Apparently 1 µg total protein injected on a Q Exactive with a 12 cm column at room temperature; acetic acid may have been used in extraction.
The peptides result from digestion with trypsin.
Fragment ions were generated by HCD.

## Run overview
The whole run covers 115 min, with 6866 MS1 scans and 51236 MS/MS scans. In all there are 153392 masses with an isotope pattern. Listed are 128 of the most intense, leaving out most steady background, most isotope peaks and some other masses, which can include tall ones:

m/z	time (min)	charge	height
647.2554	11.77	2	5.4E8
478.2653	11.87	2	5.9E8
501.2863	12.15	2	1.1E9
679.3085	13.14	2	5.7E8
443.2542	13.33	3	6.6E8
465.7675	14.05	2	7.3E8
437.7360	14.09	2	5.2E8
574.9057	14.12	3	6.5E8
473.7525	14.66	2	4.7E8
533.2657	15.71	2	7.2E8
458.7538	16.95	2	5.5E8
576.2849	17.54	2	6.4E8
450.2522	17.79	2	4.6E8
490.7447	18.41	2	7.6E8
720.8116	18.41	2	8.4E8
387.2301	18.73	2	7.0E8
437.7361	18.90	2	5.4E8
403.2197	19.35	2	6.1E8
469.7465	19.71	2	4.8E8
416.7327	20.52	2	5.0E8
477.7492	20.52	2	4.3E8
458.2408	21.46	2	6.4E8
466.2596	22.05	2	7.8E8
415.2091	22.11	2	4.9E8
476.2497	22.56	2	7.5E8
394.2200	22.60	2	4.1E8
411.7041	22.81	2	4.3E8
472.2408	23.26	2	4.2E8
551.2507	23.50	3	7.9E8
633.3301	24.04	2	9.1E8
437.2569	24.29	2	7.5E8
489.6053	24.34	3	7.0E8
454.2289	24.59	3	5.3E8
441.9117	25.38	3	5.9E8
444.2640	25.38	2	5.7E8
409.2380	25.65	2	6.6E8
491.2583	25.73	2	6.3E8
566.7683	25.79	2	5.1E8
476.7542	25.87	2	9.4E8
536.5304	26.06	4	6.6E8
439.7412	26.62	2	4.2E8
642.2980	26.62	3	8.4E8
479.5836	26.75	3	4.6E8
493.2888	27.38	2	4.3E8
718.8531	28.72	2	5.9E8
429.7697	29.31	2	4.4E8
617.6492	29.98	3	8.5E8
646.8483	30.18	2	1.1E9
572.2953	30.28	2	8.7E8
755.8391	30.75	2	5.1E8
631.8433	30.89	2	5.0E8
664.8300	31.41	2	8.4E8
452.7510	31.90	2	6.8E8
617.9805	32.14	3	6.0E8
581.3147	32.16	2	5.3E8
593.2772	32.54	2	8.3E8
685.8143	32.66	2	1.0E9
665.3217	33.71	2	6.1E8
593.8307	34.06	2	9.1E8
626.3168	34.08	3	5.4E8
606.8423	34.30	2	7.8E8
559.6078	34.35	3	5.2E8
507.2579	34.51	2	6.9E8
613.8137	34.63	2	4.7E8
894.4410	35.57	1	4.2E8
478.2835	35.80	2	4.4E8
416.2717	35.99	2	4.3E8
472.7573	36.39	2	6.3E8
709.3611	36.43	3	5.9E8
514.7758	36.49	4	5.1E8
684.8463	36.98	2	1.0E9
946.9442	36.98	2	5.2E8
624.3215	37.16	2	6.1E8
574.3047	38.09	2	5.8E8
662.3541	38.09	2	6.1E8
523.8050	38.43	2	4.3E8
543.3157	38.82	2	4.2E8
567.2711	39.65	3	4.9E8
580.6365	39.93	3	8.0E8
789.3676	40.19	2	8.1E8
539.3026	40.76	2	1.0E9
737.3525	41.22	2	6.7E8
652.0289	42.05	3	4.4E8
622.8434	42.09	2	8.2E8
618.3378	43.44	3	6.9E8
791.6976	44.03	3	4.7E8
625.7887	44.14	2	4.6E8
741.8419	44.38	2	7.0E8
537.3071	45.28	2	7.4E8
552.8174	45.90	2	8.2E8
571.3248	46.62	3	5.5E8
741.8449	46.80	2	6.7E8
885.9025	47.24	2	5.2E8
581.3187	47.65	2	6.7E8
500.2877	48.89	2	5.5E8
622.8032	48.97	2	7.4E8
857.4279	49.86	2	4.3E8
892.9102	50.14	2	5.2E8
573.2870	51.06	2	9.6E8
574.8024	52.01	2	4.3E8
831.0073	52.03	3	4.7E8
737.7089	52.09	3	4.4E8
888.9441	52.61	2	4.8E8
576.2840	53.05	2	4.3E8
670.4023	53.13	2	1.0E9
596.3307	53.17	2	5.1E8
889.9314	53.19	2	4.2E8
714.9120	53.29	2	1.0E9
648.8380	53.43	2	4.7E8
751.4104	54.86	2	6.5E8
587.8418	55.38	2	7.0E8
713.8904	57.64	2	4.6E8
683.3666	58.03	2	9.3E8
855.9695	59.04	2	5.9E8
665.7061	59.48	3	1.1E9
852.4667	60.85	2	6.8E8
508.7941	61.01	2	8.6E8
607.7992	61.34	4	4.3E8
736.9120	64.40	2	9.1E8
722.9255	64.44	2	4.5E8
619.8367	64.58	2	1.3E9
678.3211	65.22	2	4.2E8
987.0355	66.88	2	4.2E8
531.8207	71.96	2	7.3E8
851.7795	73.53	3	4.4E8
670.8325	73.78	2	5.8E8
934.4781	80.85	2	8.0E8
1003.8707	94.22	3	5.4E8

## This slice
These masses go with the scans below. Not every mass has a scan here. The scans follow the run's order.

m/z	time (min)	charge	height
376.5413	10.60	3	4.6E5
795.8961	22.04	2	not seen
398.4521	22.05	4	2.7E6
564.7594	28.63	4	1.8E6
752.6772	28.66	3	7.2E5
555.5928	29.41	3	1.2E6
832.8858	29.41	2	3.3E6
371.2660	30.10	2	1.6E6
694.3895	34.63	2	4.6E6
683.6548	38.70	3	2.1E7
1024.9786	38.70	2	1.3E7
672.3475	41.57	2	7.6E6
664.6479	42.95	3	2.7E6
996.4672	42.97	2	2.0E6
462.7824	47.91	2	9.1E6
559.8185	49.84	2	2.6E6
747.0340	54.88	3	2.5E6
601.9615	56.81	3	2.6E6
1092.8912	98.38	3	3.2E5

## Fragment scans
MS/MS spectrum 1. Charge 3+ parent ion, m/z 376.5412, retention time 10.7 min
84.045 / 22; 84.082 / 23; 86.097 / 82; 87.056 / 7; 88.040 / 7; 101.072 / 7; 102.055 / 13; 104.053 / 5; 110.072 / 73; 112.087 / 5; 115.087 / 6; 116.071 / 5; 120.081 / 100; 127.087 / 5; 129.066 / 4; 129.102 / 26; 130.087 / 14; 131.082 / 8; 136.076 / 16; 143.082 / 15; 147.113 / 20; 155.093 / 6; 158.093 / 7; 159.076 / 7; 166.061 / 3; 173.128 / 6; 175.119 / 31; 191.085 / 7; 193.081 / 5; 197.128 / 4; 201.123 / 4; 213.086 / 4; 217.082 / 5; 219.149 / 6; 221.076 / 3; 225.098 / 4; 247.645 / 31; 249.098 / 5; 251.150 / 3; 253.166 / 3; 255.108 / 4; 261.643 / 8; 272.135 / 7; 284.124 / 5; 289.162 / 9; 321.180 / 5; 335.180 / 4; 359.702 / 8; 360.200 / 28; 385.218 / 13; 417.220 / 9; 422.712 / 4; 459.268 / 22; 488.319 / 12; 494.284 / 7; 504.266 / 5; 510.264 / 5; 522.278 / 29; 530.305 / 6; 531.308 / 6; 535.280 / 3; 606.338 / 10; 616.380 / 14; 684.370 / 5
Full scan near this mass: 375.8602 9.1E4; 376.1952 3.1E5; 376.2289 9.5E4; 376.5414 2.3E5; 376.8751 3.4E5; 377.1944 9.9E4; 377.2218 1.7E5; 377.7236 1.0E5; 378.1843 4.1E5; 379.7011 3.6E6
Peptide call: IRDHFVANR
Match confidence: 99%
Fragment annotation: 120.081 F immonium, 86.097 L/I immonium, 110.072 H immonium, 175.119 y1, 522.278 b4, 360.200 y3, 459.268 y4, 385.218 b3, 606.338 y5, 289.162 y2, 261.643 b4++, 158.093 y1-NH3, 87.056 N immonium, 88.040 D immonium, 494.284 a4, 272.135 y2-NH3, 127.087 b2-NH3++, 112.087 R-NH3 immonium, 504.266 b4-H2O, 335.180 b5++, 253.166 b2-NH3

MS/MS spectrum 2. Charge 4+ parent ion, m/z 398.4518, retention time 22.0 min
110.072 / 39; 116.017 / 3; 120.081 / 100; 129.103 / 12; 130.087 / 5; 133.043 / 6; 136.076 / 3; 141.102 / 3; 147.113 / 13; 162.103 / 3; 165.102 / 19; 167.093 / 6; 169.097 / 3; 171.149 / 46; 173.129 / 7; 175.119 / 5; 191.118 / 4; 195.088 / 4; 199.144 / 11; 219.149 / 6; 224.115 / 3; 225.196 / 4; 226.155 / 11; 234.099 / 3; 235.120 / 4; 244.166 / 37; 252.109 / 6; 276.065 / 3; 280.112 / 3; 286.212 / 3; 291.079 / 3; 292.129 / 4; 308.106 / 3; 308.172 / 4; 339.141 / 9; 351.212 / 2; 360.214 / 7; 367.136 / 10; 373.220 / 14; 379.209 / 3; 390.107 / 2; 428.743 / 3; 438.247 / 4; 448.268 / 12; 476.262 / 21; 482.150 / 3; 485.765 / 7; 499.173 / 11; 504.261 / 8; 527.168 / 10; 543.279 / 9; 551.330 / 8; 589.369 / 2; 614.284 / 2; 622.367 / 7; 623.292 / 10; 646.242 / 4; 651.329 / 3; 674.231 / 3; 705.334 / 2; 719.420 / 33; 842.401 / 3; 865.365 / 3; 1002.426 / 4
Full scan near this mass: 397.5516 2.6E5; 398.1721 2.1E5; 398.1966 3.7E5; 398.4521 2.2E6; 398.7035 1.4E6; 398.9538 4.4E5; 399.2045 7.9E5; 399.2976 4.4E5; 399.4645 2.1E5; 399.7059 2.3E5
Peptide call: VVFC(cam)DGGHPALGHPK
Match confidence: 99%
Fragment annotation: 120.081 F immonium, 171.149 a2, 110.072 H immonium, 244.166 y2, 719.420 y7, 476.262 int PALGH, 147.113 y1, 129.103 y1-H2O, 199.144 b2, 226.155 y2-H2O, 367.136 int DGGH, 623.292 y12++, 543.279 y11++, 551.330 y5, 485.765 y10++, 622.367 y6, 360.214 y7++, 167.093 int GH-CO, 252.109 int GGH, 133.043 C(cam) immonium, 130.087 y1-NH3, 438.247 y4, 195.088 int GH, 191.118 y3++, 235.120 int HP, 308.172 int LGH, 428.743 y8++, 141.102 int PA-CO, 169.097 int PA, 276.065 int C(cam)D, 379.209 int ALGH, 308.106 int FC(cam), 280.112 int FC(cam)-CO, 614.284 y12-H2O++, 390.107 int C(cam)DGG

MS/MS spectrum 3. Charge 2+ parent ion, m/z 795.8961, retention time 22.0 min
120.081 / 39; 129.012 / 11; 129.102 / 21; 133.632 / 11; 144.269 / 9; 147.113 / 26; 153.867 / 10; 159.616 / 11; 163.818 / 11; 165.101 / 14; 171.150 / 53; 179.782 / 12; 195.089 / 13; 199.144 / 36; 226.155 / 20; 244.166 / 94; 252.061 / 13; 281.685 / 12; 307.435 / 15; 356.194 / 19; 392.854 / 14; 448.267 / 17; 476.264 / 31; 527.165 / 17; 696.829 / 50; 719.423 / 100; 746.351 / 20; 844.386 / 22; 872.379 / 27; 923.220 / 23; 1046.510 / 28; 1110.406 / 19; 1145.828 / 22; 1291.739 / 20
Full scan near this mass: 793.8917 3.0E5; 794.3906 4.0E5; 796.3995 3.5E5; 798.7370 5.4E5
Same neutral mass as scan 2, in a different charge state and at about the same time. Shared peaks include that scan's b2, y1, y2 and y7.
Peptide call: VVFC(cam)DGGHPALGHPK
Match confidence: 90%
Fragment annotation: 719.423 y7, 244.166 y2, 171.150 a2, 696.829 y13++, 120.081 F immonium, 199.144 b2, 476.264 int PALGH, 872.379 b8, 147.113 y1, 129.102 y1-H2O, 226.155 y2-H2O, 195.089 int GH

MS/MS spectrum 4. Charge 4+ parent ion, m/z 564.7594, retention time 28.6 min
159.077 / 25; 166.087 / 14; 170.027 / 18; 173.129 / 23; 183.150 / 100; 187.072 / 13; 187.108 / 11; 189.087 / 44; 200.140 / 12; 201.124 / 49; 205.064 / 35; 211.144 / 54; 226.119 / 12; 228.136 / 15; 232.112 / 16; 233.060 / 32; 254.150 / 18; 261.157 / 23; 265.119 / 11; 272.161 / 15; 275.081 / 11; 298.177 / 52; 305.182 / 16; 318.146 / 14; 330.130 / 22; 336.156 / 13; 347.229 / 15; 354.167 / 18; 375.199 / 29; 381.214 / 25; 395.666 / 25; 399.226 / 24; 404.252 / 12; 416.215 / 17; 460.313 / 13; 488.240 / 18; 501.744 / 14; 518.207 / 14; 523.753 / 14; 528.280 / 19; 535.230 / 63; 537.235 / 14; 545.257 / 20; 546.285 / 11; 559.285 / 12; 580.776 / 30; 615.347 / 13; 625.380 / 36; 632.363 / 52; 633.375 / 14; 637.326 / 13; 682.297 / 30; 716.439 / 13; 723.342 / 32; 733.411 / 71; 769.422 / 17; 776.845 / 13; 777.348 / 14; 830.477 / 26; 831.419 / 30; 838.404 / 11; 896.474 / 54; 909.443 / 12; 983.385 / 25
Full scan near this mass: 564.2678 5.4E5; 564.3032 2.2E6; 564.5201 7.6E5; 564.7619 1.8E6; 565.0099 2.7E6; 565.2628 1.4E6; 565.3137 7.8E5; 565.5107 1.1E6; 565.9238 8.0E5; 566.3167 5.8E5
Peptide call: ASLVHENSAHNIGDEFC(cam)NNK
Match confidence: 99%
Fragment annotation: 535.230 y4, 723.342 b14++, 580.776 b11++, 682.297 y5, 375.199 y3, 159.077 b2, 983.385 y8, 261.157 y2, 254.150 b3-H2O, 272.161 b3, 518.207 y4-NH3, 523.753 b10++, 637.326 b6, 909.443 b9, 838.404 b8

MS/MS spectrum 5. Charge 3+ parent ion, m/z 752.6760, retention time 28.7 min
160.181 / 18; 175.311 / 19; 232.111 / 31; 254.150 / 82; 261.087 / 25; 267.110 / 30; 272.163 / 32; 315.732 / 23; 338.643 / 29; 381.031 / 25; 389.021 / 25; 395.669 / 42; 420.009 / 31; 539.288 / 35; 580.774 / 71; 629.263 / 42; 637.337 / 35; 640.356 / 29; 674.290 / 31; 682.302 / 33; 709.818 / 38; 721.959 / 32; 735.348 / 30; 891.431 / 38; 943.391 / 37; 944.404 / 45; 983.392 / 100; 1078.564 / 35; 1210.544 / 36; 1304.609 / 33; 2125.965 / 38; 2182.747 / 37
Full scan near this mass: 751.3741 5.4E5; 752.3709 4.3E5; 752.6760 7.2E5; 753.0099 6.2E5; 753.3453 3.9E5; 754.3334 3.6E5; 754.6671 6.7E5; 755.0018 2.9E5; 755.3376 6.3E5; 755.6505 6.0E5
The same neutral mass as scan 4, in a different charge state and at about the same time. The peaks in common include that scan's b3, b6, b11++, y5 and y8.
Peptide call: ASLVHENSAHNIGDEFC(cam)NNK
Match confidence: 90%
Fragment annotation: 983.392 y8, 254.150 b3-H2O, 580.774 b11++, 709.818 y12++, 891.431 b9-H2O, 943.391 y16++, 1210.544 y10, 637.337 b6, 682.302 y5, 272.163 b3, 674.290 y11++, 267.110 int HE

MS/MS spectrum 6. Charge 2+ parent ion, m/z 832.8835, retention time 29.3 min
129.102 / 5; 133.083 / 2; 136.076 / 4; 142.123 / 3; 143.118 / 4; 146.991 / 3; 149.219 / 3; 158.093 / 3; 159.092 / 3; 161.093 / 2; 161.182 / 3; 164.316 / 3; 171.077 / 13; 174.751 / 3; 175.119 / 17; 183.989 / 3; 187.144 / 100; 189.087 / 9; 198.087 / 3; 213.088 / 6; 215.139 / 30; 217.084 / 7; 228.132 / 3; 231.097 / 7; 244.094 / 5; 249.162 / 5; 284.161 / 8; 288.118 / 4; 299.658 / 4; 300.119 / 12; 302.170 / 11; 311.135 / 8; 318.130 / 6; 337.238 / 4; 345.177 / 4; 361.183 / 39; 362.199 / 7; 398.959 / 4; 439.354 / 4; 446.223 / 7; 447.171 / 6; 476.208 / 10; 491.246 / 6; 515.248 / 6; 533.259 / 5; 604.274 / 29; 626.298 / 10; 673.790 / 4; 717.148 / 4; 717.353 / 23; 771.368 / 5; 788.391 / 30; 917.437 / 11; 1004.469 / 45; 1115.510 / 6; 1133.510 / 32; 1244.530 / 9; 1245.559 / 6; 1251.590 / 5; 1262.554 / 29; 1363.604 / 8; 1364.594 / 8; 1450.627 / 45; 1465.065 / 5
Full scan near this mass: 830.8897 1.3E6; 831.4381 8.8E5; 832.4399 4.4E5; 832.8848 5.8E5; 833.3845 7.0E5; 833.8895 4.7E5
Peptide call: TISTEESEAIQDGER
Match confidence: 99%
Fragment annotation: 187.144 a2, 1004.469 y9, 1450.627 y13, 361.183 y3, 1133.510 y10, 215.139 b2, 788.391 y7, 604.274 y5, 1262.554 y11, 717.353 y6, 175.119 y1, 171.077 int ST-H2O, 300.119 int STE-H2O, 917.437 y8, 302.170 b3, 476.208 y4, 189.087 int ST, 1244.530 y11-H2O, 284.161 b3-H2O, 1363.604 y12, 217.084 int ES, 231.097 int TE, 1115.510 y10-H2O, 318.130 int STE, 213.088 int TE-H2O, 447.171 int STEE, 771.368 y7-NH3, 244.094 int QD, 673.790 y12-NH3++, 288.118 int SEA, 158.093 y1-NH3, 161.093 int ST-CO

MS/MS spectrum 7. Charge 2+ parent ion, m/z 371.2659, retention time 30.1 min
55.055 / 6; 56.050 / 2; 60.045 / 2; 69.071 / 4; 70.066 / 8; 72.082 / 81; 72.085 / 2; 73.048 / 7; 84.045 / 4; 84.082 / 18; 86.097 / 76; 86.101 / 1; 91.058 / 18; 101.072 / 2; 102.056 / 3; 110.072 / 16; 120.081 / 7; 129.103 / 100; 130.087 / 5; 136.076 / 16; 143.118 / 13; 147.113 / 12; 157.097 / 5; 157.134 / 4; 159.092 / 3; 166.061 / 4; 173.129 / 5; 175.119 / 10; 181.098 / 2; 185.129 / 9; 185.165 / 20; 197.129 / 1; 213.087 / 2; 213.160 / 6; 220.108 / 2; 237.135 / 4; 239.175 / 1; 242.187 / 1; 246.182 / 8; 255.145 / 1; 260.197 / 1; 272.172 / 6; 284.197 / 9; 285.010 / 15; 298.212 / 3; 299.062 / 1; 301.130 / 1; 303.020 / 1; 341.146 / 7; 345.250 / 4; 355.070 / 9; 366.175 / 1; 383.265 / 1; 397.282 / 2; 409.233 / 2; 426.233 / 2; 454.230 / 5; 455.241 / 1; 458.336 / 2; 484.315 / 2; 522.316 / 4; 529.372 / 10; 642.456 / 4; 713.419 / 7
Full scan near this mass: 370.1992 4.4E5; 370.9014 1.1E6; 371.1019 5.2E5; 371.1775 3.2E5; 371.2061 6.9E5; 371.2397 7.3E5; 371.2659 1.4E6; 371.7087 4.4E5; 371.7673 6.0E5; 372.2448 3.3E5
Peptide call: VLAIVVK
Match confidence: 99%
Fragment annotation: 129.103 y1-H2O, 72.082 V immonium, 86.097 L/I immonium, 185.165 a2, 84.082 K-NH3 immonium, 147.113 y1, 529.372 y5, 284.197 b3, 185.129 int LA, 246.182 y2, 213.160 b2, 130.087 y1-NH3, 345.250 y3, 642.456 y6, 157.134 int LA-CO, 298.212 int LAI, 397.282 b4, 458.336 y4, 383.265 int AIVV

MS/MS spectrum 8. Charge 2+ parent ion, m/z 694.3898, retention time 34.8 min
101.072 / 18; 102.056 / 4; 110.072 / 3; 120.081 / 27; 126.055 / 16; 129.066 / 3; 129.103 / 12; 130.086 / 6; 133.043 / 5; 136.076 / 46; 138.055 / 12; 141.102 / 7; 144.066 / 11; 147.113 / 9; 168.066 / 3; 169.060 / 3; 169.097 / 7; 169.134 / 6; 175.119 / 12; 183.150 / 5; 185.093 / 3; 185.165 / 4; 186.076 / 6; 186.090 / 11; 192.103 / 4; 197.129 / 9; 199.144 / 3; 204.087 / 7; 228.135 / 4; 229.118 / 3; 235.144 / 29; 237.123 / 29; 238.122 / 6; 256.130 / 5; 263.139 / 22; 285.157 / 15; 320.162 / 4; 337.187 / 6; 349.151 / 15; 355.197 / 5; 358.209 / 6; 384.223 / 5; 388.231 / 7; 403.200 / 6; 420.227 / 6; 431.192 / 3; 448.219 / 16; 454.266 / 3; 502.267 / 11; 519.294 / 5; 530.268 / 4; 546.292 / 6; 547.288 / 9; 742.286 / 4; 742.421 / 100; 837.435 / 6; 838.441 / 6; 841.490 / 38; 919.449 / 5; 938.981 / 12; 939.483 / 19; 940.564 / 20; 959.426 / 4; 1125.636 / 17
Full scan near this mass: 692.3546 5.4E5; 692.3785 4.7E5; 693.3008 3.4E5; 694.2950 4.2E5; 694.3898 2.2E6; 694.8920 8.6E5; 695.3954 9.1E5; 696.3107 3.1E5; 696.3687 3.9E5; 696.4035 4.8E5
Peptide call: VYGQVVPSAVVNR
Match confidence: 99%
Fragment annotation: 742.421 y7, 136.076 Y immonium, 841.490 y8, 235.144 a2, 263.139 b2, 940.564 y9, 101.072 Q immonium, 1125.636 y11, 448.219 b4, 349.151 int YGQ, 285.157 int GQV, 175.119 y1, 547.288 b5, 197.129 int VP, 388.231 y3, 420.227 a4, 169.134 int VP-CO, 355.197 int VPSA, 256.130 int PSA, 519.294 a5, 384.223 int GQVV, 320.162 b3, 228.135 int QV, 530.268 b5-NH3, 185.093 int PS, 199.144 int VV, 454.266 int PSAVV, 431.192 b4-NH3

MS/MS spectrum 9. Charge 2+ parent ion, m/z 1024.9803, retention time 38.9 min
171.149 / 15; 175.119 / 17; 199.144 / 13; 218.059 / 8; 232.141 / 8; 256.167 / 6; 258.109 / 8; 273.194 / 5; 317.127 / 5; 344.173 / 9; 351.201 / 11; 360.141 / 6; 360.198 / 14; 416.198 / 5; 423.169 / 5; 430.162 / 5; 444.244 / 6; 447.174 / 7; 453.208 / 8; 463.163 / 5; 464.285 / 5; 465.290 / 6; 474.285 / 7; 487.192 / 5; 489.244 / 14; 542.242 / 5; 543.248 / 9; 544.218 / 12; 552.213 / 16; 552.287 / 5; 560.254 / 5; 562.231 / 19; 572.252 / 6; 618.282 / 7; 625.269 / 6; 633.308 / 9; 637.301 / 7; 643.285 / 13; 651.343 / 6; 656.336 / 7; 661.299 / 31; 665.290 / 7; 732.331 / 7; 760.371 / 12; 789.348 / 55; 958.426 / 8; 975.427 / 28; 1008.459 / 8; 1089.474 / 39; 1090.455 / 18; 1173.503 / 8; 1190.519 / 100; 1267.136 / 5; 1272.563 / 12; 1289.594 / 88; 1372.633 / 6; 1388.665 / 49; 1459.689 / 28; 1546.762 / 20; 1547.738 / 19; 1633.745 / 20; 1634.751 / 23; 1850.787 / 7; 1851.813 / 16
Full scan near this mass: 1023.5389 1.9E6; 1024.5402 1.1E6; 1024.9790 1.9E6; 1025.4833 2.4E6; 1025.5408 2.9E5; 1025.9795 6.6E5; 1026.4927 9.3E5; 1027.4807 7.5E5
Peptide call: VVGC(cam)SSAVVTNWGNEEQGR
Match confidence: 99%
Fragment annotation: 1190.519 y10, 1289.594 y11, 789.348 y7, 1388.665 y12, 1089.474 y9, 661.299 b7, 1459.689 y13, 975.427 y8, 1634.751 y15 M+1, 1633.745 y15, 175.119 y1, 171.149 a2, 360.198 y3, 489.244 y4, 199.144 b2, 643.285 b7-H2O, 1272.563 y11-NH3, 760.371 b8, 633.308 a7, 258.109 int EQ, 232.141 y2, 1173.503 y10-NH3, 218.059 int GC(cam), 732.331 y6, 1850.787 y17, 618.282 y5, 572.252 b6-H2O, 256.167 b3, 416.198 b4, 317.127 int VGC(cam), 487.192 int WGNE

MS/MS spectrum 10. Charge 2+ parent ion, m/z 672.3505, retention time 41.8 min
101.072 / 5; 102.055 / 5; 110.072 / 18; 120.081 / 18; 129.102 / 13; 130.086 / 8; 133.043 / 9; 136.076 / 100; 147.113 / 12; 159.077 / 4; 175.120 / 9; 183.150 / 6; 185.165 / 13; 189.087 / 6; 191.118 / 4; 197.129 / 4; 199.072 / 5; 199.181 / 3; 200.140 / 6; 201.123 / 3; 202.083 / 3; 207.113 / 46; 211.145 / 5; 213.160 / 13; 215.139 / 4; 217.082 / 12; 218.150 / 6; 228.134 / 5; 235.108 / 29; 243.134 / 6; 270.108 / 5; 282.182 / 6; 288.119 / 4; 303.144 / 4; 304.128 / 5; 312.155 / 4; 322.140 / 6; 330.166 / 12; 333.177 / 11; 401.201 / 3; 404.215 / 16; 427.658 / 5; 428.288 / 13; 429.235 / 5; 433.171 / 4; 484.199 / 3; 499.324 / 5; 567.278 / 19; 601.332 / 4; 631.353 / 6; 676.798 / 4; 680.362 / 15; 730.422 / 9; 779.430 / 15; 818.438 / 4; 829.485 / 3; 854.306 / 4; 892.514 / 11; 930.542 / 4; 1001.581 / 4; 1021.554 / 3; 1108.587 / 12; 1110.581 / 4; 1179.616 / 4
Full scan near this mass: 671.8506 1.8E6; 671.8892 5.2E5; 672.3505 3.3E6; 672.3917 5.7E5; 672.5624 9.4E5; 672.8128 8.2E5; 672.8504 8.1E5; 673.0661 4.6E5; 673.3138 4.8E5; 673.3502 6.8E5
Peptide call: no peptide assigned

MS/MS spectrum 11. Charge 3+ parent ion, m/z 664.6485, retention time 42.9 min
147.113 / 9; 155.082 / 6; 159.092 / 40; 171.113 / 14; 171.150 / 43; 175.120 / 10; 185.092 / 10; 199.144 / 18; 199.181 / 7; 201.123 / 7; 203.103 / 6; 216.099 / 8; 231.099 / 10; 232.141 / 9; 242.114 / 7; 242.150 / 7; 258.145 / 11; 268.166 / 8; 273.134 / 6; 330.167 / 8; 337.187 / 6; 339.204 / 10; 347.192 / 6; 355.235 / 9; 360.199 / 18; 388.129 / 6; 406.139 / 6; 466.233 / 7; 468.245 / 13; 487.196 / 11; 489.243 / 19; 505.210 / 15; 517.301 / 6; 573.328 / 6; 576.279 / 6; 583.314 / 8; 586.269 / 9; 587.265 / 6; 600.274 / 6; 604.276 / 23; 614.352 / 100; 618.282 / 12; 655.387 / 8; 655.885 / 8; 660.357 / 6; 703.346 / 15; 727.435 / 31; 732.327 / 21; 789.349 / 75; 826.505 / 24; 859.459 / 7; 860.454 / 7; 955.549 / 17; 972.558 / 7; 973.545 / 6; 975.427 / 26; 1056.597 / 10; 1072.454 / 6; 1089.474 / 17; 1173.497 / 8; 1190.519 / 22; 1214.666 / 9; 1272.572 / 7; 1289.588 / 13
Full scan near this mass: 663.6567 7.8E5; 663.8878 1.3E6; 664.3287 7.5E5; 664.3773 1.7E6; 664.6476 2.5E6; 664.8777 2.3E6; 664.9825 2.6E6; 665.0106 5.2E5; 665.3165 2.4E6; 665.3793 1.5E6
Relative to scan 9, the neutral mass is about 57.02 Da lighter. The peaks in common include that scan's y4, y5, y6, y7, y8, y9, y10 and y11. Moved by the same mass: scan 9's b7 to 604.276, b8 to 703.346.
Peptide call: VVGCSSAVVTNWGNEEQGR
Match confidence: 99%
Fragment annotation: 789.349 y7, 171.150 a2, 159.092 W immonium, 975.427 y8, 604.276 b7, 1190.519 y10, 732.327 y6, 489.243 y4, 199.144 b2, 360.199 y3, 1089.474 y9, 703.346 b8, 171.113 int AV, 1289.588 y11, 618.282 y5, 258.145 int SAV, 487.196 int WGNE, 175.120 y1, 586.269 b7-H2O, 232.141 y2, 1173.497 y10-NH3, 216.099 int TN, 1272.572 y11-NH3, 201.123 int VT, 1072.454 y9-NH3, 576.279 a7, 600.274 y5-H2O

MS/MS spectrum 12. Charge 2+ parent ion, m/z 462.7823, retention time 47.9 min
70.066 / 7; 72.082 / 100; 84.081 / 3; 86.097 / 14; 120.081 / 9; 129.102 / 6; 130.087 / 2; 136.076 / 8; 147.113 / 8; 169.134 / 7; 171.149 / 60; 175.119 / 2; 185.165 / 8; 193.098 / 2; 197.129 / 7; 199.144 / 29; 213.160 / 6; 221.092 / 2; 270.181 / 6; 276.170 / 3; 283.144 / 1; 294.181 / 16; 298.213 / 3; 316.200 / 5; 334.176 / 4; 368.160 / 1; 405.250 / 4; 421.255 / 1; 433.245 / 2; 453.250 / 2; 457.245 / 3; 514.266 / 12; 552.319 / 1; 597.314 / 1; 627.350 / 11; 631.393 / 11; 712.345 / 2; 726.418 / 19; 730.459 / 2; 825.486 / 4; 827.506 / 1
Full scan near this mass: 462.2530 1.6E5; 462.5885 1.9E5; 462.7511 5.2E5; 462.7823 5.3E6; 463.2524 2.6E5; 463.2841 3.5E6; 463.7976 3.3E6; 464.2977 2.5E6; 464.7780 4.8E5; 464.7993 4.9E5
Peptide call: VVVLGYFK
Match confidence: 50%
Not ruled out: VVVIGYFK 50%
Fragment annotation (best match): 72.082 V immonium, 171.149 a2, 199.144 b2, 726.418 y6, 294.181 y2, 86.097 L/I immonium, 514.266 y4, 627.350 y5, 120.081 F immonium, 185.165 int VL-CO, 136.076 Y immonium, 147.113 y1, 129.102 y1-H2O, 270.181 int VLG, 213.160 int VL, 825.486 y7, 334.176 int LGY, 457.245 y3, 298.213 b3, 84.081 K-NH3 immonium, 276.170 y2-H2O, 130.087 y1-NH3, 433.245 int VLGY, 221.092 int GY, 193.098 int GY-CO, 368.160 int GYF

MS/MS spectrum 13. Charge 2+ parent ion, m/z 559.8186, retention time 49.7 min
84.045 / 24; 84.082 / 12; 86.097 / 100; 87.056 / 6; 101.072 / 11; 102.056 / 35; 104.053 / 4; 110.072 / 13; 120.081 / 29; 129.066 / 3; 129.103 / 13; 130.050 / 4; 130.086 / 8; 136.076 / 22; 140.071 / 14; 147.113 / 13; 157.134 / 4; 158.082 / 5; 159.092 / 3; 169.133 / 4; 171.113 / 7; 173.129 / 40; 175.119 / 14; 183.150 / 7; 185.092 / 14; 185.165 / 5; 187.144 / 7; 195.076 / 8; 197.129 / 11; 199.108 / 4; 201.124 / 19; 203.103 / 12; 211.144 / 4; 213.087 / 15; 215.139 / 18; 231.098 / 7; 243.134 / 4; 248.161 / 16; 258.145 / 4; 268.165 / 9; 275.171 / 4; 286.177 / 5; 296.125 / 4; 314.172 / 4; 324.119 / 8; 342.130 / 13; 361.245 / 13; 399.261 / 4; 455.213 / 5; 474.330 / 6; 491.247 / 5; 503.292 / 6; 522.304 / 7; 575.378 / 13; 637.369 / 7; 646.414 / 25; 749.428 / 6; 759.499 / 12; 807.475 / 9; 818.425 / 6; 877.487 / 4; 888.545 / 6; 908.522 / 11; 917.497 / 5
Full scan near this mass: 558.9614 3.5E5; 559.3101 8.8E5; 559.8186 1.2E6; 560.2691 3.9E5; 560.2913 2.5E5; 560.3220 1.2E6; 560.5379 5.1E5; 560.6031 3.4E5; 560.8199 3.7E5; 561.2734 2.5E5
Peptide call: ETELATLLTK
Match confidence: 99%
Fragment annotation: 86.097 L/I immonium, 102.056 a1, 646.414 y6, 84.045 E-H2O immonium, 215.139 int TL, 248.161 y2, 213.087 b2-H2O, 129.103 y1-H2O, 147.113 y1, 342.130 b3-H2O, 361.245 y3, 575.378 y5, 759.499 y7, 203.103 a2, 84.082 K-NH3 immonium, 197.129 int TL-H2O, 268.165 int LAT-H2O, 130.086 y1-NH3, 231.098 b2, 187.144 int TL-CO, 474.330 y4, 888.545 y8, 286.177 int LAT, 455.213 b4-H2O, 243.134 int EL, 314.172 int ELA, 399.261 int LATL

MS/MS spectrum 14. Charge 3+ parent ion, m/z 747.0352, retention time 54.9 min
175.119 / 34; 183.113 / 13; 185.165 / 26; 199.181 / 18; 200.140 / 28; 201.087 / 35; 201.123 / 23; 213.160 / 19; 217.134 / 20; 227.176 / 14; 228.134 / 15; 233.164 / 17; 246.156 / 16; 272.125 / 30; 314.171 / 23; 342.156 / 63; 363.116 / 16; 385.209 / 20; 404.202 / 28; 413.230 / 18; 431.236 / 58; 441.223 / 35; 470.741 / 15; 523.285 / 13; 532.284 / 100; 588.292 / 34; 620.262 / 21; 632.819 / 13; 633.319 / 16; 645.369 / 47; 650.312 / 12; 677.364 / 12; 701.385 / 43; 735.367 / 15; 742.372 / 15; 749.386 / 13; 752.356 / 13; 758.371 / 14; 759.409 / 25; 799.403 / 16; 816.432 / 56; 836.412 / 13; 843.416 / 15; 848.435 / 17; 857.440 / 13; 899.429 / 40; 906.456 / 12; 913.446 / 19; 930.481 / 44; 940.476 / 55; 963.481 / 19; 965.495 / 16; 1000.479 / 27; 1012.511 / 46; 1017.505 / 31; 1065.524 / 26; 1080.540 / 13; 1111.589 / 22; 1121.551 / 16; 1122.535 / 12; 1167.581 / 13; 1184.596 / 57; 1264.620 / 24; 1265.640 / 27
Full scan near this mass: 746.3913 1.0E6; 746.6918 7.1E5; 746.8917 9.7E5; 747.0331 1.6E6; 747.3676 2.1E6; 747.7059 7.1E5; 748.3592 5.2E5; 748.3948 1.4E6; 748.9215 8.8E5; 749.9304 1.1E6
Peptide call: FGHVFLFDTGTSNGNLTGQAR
Match confidence: 99%
Fragment annotation: 532.284 y5, 342.156 b3, 431.236 y4, 816.432 y8, 940.476 y18-H2O++, 645.369 y6, 930.481 y9, 701.385 b6, 441.223 b4, 588.292 b5, 175.119 y1, 1017.505 y10, 200.140 int NL-CO, 1000.479 y10-NH3, 759.409 y7, 913.446 y9-NH3, 963.481 b8, 413.230 a4, 848.435 b7, 633.319 y18+++, 1121.551 b10, 246.156 y2, 799.403 y8-NH3, 228.134 int NL

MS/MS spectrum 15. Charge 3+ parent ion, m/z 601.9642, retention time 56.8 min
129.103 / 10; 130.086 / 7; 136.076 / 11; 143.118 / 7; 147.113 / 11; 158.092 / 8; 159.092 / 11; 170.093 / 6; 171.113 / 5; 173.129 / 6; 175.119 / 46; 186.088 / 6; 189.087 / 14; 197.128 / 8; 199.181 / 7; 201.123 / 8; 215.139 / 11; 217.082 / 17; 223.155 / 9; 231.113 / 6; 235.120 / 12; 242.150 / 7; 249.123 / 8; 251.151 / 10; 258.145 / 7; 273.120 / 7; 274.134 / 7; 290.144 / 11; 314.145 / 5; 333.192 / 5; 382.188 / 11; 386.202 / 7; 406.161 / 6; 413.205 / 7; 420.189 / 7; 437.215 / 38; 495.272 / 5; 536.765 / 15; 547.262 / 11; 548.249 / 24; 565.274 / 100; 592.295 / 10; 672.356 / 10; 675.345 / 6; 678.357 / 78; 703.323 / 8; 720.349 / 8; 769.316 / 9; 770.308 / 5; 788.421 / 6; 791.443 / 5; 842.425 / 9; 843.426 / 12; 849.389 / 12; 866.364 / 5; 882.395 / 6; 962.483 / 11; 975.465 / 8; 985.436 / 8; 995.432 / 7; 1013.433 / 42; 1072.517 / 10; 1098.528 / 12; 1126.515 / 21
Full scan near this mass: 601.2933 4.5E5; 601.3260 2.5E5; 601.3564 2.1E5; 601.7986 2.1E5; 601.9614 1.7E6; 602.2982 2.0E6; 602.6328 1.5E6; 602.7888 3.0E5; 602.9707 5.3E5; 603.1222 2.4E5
Peptide call: FPHISDSDGGLIQFDR
Match confidence: 99%
Fragment annotation: 565.274 y4, 678.357 y5, 175.119 y1, 1013.433 b10, 437.215 y3, 548.249 y4-NH3, 1126.515 b11, 235.120 int PH, 1098.528 a11, 382.188 b3, 290.144 y2, 547.262 y4-H2O, 251.151 int HI, 223.155 int HI-CO, 985.436 a10, 201.123 int IS, 158.092 y1-NH3, 273.120 y2-NH3, 242.150 int IQ, 274.134 y4-H2O++, 420.189 y3-NH3, 143.118 int GL-CO, 173.129 int IS-CO, 791.443 y6, 171.113 int GL, 495.272 b4

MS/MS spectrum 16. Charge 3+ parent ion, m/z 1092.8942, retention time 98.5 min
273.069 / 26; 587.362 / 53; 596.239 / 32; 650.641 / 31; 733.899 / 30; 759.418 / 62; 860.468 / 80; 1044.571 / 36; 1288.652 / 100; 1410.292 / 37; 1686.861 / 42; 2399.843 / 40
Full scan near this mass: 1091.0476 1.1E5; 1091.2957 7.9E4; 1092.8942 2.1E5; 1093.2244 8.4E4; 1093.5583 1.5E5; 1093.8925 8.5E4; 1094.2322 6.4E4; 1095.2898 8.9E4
Peptide call: LDATEQSLLDNSLLSTSTVDEAITGDWLIR
Match confidence: 60%
Fragment annotation: 1288.652 y11, 860.468 y7, 759.418 y6, 587.362 y4, 1044.571 y9

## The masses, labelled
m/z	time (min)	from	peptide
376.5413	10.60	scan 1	IRDHFVANR
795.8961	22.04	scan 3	VVFC(cam)DGGHPALGHPK
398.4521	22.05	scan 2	VVFC(cam)DGGHPALGHPK
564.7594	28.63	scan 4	ASLVHENSAHNIGDEFC(cam)NNK
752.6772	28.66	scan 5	ASLVHENSAHNIGDEFC(cam)NNK
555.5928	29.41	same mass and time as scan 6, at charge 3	TISTEESEAIQDGER
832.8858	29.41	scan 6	TISTEESEAIQDGER
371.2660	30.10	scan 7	VLAIVVK
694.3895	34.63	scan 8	VYGQVVPSAVVNR
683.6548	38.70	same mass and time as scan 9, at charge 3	VVGC(cam)SSAVVTNWGNEEQGR
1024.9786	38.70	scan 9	VVGC(cam)SSAVVTNWGNEEQGR
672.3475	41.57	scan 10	unknown
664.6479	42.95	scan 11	VVGCSSAVVTNWGNEEQGR
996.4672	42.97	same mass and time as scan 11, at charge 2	VVGCSSAVVTNWGNEEQGR
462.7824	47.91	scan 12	VVVLGYFK (I or L uncertain)
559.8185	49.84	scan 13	ETELATLLTK
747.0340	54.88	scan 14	FGHVFLFDTGTSNGNLTGQAR
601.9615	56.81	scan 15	FPHISDSDGGLIQFDR
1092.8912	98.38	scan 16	LDATEQSLLDNSLLSTSTVDEAITGDWLIR (uncertain)